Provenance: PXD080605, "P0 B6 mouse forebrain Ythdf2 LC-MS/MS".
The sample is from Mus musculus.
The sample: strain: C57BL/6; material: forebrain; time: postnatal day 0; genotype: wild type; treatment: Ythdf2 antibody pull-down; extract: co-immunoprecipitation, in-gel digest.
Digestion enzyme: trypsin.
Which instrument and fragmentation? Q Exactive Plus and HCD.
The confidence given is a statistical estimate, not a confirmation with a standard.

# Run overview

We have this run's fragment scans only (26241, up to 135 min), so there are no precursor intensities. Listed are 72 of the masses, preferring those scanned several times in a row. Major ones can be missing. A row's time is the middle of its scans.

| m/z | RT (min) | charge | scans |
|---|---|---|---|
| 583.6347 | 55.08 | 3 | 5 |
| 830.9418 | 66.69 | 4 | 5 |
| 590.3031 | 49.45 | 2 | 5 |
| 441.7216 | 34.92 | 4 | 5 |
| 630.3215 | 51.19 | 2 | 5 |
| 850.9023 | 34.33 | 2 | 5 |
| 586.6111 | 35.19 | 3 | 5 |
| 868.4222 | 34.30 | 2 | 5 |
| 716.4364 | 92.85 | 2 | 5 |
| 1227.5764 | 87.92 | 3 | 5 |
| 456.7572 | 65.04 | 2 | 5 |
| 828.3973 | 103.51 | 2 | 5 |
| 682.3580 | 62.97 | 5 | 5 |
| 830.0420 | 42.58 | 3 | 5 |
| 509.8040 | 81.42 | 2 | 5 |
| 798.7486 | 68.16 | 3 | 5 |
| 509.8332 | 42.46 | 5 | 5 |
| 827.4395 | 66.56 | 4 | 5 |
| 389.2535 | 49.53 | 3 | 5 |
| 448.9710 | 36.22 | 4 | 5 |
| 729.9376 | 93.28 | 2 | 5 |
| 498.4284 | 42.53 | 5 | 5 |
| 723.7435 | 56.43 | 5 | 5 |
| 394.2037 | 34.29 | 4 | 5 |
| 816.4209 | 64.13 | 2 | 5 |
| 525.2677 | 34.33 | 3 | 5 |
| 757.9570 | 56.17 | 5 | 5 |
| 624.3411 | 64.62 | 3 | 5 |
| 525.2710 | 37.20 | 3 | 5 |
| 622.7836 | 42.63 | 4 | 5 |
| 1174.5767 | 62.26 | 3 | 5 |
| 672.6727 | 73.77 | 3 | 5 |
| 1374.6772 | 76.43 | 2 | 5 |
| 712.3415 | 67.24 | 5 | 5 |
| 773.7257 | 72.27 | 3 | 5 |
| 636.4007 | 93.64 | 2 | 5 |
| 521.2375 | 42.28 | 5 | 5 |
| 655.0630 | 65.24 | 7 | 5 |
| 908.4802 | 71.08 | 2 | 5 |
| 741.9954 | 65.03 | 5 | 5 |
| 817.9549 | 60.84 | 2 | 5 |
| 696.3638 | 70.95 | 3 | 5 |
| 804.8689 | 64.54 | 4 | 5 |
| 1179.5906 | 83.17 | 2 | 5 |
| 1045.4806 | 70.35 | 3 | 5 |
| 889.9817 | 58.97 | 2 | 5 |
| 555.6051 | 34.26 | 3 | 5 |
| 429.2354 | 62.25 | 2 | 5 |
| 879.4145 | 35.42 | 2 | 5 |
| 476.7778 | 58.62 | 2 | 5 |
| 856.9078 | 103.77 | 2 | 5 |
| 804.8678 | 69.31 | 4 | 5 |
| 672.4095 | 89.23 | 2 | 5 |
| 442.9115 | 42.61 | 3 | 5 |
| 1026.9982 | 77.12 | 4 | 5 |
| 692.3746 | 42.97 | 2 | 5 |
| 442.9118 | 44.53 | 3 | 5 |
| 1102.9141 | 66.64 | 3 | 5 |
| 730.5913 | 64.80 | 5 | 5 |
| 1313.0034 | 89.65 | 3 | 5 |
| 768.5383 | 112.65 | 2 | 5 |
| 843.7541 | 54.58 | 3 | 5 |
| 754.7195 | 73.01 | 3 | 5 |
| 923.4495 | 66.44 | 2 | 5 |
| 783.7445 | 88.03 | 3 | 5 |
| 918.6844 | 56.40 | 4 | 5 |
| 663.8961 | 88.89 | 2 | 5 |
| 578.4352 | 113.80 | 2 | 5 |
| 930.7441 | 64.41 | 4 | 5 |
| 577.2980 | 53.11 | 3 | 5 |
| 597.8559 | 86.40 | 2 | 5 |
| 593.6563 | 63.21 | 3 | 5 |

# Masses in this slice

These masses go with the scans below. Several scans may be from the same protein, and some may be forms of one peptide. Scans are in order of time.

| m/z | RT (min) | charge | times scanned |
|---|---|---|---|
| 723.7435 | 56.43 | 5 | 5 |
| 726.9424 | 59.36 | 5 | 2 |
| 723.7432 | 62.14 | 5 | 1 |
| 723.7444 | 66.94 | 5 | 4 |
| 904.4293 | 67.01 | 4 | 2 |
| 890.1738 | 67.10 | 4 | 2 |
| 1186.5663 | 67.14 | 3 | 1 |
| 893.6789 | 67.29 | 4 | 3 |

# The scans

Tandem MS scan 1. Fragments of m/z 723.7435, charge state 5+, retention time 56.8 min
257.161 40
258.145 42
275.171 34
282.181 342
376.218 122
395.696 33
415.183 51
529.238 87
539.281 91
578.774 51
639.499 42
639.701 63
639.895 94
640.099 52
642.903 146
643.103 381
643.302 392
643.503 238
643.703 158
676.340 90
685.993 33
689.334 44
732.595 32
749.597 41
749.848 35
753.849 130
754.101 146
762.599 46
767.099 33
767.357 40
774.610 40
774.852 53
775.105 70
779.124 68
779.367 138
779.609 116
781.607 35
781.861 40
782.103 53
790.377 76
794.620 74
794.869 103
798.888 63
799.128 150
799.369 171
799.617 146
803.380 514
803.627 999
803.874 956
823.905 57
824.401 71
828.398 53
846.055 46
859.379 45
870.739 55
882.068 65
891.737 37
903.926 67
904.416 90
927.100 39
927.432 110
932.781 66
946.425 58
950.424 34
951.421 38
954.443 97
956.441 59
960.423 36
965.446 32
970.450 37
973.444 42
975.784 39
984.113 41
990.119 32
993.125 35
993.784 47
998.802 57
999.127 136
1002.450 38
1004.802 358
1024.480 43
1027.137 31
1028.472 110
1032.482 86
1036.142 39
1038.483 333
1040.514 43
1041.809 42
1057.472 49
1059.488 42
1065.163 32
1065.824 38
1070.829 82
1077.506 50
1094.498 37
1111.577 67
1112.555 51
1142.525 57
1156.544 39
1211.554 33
Match: unidentified

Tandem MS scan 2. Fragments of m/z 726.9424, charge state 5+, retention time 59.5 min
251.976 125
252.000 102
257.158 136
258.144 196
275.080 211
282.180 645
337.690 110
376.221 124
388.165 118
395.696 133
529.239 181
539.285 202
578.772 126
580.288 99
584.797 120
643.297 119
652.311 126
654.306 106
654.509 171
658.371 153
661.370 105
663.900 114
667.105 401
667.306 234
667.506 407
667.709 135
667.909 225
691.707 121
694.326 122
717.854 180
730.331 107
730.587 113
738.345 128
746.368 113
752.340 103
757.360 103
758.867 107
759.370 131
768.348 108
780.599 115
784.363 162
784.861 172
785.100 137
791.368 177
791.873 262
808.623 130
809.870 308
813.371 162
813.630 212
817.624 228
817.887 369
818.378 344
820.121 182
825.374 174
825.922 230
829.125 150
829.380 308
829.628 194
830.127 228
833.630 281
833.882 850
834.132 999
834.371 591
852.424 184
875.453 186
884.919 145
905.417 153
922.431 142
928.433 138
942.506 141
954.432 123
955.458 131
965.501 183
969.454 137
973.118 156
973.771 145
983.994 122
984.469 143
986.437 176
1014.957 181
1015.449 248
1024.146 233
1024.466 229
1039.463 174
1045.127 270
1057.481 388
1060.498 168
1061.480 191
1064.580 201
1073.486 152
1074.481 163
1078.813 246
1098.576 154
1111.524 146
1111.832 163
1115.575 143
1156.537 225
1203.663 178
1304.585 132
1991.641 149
Match: LSVPTSEWQRGDVFTC[+57.0215]SVM[+15.9949]HEALH[+57.0215]NHYTQK - 20%; alternatively LSVPTSEWQRGDVFTC[+57.0215]SVM[+15.9949]HEALHNH[+57.0215]YTQK - 15%; alternatively something unlisted - 65%
Identified fragments under the best match: 376.221 y3; 539.285 y4; 395.696 y6^2+; 984.469 y7; 584.797 y9^2+; 717.854 y11^2+; 791.368 y12^2+; 643.297 y15^3+; 1014.957 y16^2+; 973.118 y23^3+; 1045.127 y25^3+; 1078.813 y26^3+; 667.105 y27^5+; 852.424 b15^2+; 258.144 y2-NH3; 759.370 y12-CH4SO^2+; 282.180 b3-H2O; 667.306 y27^5+ isotope; 667.506 y27^5+ 2nd isotope; 667.709 y27^5+ 3rd isotope; 791.873 y12^2+ isotope

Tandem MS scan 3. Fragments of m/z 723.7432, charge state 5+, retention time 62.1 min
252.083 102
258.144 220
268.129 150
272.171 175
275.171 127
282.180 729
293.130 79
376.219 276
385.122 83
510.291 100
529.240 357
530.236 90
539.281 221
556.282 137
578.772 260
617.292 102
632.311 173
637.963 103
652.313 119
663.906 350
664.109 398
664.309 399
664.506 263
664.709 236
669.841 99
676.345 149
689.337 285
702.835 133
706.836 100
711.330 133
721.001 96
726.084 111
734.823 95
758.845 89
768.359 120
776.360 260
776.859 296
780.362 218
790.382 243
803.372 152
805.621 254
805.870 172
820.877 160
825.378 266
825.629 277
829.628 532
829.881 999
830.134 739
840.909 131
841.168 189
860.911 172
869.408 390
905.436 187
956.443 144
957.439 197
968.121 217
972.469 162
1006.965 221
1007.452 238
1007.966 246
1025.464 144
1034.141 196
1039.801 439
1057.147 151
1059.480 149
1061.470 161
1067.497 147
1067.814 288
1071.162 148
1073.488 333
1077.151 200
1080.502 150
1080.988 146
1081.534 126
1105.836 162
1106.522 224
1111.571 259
Match: LSVPTSEWQRGDVFTC[+57.0215]SVM[+57.0215]HEALHNHYTQK - 25%; alternatively LSVPTSEWQRGDVFTC[+57.0215]SVMH[+57.0215]EALHNHYTQK - 5%; alternatively something unlisted - 70%
Identified fragments under the best match: 275.171 y2; 376.219 y3; 539.281 y4; 676.345 y5; 790.382 y6; 1111.571 y9; 556.282 y9^2+; 689.337 y11^2+; 956.443 y15^2+; 637.963 y15^3+; 1006.965 y16^2+; 1080.502 y17^2+; 1039.801 y25^3+; 1073.488 y26^3+; 1105.836 y27^3+; 663.906 y27^5+; 258.144 y2-NH3; 282.180 b3-H2O; 530.236 int HYTQ; 664.109 y27^5+ isotope; 664.309 y27^5+ 2nd isotope; 664.506 y27^5+ 3rd isotope

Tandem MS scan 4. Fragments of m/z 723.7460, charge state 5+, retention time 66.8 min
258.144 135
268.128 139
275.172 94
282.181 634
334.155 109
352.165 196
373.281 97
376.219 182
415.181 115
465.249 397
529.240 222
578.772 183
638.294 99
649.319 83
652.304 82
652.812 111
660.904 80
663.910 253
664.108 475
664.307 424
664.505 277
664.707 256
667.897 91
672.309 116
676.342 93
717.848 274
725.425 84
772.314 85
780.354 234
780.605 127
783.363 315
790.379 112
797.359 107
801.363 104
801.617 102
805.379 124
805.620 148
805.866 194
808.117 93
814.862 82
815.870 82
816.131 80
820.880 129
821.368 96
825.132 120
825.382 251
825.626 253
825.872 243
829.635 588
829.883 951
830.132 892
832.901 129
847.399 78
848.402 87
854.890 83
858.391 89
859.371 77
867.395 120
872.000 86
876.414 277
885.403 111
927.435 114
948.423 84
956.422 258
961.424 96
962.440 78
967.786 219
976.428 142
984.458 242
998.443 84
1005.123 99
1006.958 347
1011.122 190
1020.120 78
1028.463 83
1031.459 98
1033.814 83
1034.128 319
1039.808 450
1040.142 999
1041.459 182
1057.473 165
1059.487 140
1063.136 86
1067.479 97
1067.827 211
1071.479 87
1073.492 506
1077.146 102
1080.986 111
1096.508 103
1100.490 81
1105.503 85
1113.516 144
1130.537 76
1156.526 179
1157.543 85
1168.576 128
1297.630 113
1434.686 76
Match: LSVPTSEWQRGDVFTC[+57.0215]SVMHEALH[+57.0215]NHYTQK - 65%; alternatively LSVPTSEWQRGDVFTC[+57.0215]SVMHEALHNH[+57.0215]YTQK - 5%; alternatively something unlisted - 30%
Identified fragments under the best match: 275.172 y2; 376.219 y3; 676.342 y5; 790.379 y6; 984.458 y7; 1168.576 y9; 1297.630 y10; 649.319 y10^2+; 1434.686 y11; 717.848 y11^2+; 783.363 y12^2+; 832.901 y13^2+; 876.414 y14^2+; 1006.958 y16^2+; 967.786 y23^3+; 1039.808 y25^3+; 1073.492 y26^3+; 663.910 y27^5+; 258.144 y2-NH3; 998.443 y16-NH3^2+; 1071.479 y17-H2O^2+; 282.181 b3-H2O; 415.181 int PTSE; 664.108 y27^5+ isotope; 664.307 y27^5+ 2nd isotope; 664.505 y27^5+ 3rd isotope; 1040.142 y25^3+ isotope

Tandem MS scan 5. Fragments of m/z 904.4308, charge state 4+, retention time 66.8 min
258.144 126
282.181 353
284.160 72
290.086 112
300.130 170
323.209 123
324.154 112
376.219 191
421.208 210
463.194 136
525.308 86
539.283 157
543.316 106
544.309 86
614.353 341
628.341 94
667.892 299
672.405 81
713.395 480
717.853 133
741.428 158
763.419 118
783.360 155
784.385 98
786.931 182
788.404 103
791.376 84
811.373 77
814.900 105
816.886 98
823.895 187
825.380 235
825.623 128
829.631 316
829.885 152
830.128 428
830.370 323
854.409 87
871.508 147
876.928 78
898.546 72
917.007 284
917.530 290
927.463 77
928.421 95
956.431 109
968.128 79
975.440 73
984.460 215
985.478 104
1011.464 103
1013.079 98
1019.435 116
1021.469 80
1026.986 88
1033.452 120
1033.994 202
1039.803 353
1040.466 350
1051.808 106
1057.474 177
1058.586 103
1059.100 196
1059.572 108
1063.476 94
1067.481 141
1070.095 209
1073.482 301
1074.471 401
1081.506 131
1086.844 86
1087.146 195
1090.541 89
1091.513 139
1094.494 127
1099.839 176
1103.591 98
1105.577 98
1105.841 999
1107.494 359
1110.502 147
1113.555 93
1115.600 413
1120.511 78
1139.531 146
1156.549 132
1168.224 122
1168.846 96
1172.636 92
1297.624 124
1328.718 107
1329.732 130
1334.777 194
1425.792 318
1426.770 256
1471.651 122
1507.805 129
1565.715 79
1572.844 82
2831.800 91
Match: LSVPTSEWQRGDVFTC[+57.0215]SVMHEALHNH[+57.0215]YTQK - 30%; alternatively LSVPTSEWQRGDVFTC[+57.0215]SVMHEALH[+57.0215]NHYTQK - 10%; alternatively something unlisted - 60%
Identified fragments under the best match: 376.219 y3; 539.283 y4; 984.460 y7; 1297.624 y10; 717.853 y11^2+; 1565.715 y12; 783.360 y12^2+; 956.431 y15^2+; 1039.803 y25^3+; 1073.482 y26^3+; 1105.841 y27^3+; 829.631 y27^4+; 258.144 y2-NH3; 830.370 y6-NH3; 823.895 y13-H2O^2+; 282.181 b3-H2O; 1011.464 b9-NH3; 284.160 int SVP; 829.885 y27^4+ isotope

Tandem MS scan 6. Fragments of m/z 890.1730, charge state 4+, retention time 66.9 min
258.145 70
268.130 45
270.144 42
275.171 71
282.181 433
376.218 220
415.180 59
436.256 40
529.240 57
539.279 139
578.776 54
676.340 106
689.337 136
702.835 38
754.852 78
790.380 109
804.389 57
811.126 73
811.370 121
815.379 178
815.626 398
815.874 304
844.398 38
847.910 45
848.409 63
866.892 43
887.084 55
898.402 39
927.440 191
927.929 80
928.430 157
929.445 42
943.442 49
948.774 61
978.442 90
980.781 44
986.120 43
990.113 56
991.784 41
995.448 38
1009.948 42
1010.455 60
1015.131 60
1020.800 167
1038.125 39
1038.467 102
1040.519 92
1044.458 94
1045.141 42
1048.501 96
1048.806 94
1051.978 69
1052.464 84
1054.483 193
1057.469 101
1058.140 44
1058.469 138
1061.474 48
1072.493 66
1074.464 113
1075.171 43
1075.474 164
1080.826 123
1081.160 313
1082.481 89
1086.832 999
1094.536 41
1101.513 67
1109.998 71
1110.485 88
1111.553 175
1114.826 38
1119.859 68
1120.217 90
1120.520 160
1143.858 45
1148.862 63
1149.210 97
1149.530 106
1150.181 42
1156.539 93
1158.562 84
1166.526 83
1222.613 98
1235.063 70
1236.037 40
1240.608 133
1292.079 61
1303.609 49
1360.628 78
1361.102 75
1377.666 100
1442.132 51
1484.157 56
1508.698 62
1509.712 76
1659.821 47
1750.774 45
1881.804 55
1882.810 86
Match: LSVPTSEWQRGDVFTC[+57.0215]SVMHEALHNHYTQK - 99%
Identified fragments: 275.171 y2; 376.218 y3; 539.279 y4; 270.144 y4^2+; 676.340 y5; 790.380 y6; 927.440 y7; 1040.519 y8; 1111.553 y9; 1240.608 y10; 1377.666 y11; 689.337 y11^2+; 1508.698 y12; 754.852 y12^2+; 804.389 y13^2+; 847.910 y14^2+; 927.929 y15^2+; 978.442 y16^2+; 1051.978 y17^2+; 1101.513 y18^2+; 948.774 y23^3+; 991.784 y24^3+; 1020.800 y25^3+; 1054.483 y26^3+; 1086.832 y27^3+; 815.379 y27^4+; 1119.859 y28^3+; 1148.862 y29^3+; 1061.474 b27^3+; 258.145 y2-NH3; 1094.536 y9-NH3; 1222.613 y10-H2O; 1360.628 y11-NH3; 282.181 b3-H2O; 1082.481 b19-NH3^2+; 415.180 int PTSE; 815.626 y27^4+ isotope; 815.874 y27^4+ 2nd isotope; 848.409 y14^2+ isotope; 928.430 y15^2+ isotope; 1509.712 y12 isotope

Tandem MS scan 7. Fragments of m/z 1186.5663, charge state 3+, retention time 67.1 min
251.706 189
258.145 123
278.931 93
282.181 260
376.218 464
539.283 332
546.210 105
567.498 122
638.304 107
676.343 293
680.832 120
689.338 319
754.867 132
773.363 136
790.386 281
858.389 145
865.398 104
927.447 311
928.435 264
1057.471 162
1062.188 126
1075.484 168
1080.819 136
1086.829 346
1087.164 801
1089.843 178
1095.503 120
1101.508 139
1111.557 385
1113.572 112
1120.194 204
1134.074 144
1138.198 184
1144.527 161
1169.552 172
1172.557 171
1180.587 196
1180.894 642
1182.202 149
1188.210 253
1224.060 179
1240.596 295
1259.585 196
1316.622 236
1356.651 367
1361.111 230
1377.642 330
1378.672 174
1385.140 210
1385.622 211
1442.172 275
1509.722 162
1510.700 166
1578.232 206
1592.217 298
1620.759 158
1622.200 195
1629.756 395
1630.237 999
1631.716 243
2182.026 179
Same neutral mass as scan 6, in a different charge state and at about the same time. Recurring here: scan 6's y7, y9, y10, y11, y11^2+, y12^2+, y18^2+ and y27^3+.
Match: LSVPTSEWQRGDVFTC[+57.0215]SVMHEALHNHYTQK - 90%
Identified fragments: 376.218 y3; 539.283 y4; 676.343 y5; 790.386 y6; 927.447 y7; 1111.557 y9; 1240.596 y10; 1377.642 y11; 689.338 y11^2+; 754.867 y12^2+; 1101.508 y18^2+; 1629.756 y27^2+; 1086.829 y27^3+; 1356.651 b12; 1224.060 b21^2+; 1259.585 b22^2+; 258.145 y2-NH3; 773.363 y6-NH3; 680.832 y11-NH3^2+; 1620.759 y27-H2O^2+; 282.181 b3-H2O; 1180.894 precursor-NH3^3+; 1087.164 y27^3+ isotope

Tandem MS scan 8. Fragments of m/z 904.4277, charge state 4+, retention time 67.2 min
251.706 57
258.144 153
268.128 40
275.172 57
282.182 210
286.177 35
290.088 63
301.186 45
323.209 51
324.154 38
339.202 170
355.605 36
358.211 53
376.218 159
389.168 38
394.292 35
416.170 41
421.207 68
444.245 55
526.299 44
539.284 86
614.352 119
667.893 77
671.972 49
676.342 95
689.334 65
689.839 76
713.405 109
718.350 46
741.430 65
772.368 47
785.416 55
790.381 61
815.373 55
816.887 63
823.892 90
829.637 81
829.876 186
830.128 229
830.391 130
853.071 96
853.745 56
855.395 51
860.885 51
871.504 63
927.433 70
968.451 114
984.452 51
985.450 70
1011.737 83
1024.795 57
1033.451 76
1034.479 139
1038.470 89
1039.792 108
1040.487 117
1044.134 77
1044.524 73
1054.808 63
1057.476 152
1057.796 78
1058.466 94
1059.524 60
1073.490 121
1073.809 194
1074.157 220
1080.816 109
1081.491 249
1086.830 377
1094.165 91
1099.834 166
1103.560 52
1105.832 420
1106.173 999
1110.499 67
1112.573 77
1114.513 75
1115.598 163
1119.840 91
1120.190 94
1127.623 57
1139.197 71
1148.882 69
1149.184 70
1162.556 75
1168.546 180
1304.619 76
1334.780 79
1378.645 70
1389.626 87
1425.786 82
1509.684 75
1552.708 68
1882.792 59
Match: [+57.0215]-LSVPTSEWQRGDVFTC[+57.0215]SVMHEALHNHYTQK - 15%; alternatively LSVPTSE[+57.0215]WQRGDVFTC[+57.0215]SVMHEALHNHYTQK - 5%; alternatively LSVPTSEWQRGDVFTC[+57.0215]SVM[+57.0215]HEALHNHYTQK - 5%; alternatively something unlisted - 75%
Identified fragments under the best match: 275.172 y2; 376.218 y3; 539.284 y4; 676.342 y5; 790.381 y6; 927.433 y7; 689.334 y11^2+; 1086.830 y27^3+; 815.373 y27^4+; 1119.840 y28^3+; 1148.882 y29^3+; 258.144 b2; 358.211 y3-H2O; 772.368 y6-H2O; 339.202 b3-H2O; 1110.499 b19-H2O^2+; 689.839 y11^2+ isotope

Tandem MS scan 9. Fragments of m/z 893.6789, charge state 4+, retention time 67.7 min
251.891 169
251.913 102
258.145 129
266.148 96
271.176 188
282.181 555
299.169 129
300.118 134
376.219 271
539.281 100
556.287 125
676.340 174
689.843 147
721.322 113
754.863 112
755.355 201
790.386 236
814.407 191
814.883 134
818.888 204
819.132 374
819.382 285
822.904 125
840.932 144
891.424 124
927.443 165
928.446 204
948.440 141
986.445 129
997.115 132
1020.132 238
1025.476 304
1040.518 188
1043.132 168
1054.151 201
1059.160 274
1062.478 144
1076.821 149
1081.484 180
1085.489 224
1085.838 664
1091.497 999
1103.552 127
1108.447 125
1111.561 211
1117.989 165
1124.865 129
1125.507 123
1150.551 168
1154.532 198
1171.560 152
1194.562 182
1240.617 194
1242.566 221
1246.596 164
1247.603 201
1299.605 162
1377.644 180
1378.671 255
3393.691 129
Match: no confident match

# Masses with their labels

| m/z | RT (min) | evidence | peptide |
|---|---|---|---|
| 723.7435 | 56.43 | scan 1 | unknown |
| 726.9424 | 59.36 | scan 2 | LSVPTSEWQRGDVFTC[+57.0215]SVM[+15.9949]HEALH[+57.0215]NHYTQK (only a guess) |
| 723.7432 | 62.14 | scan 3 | LSVPTSEWQRGDVFTC[+57.0215]SVM[+57.0215]HEALHNHYTQK (only a guess) |
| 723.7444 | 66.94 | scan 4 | LSVPTSEWQRGDVFTC[+57.0215]SVMHEALH[+57.0215]NHYTQK (uncertain) |
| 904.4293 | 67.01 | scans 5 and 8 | LSVPTSEWQRGDVFTC[+57.0215]SVMHEALHNH[+57.0215]YTQK (only a guess) |
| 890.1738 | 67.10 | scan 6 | LSVPTSEWQRGDVFTC[+57.0215]SVMHEALHNHYTQK |
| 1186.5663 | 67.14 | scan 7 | LSVPTSEWQRGDVFTC[+57.0215]SVMHEALHNHYTQK |
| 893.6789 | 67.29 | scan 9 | unknown |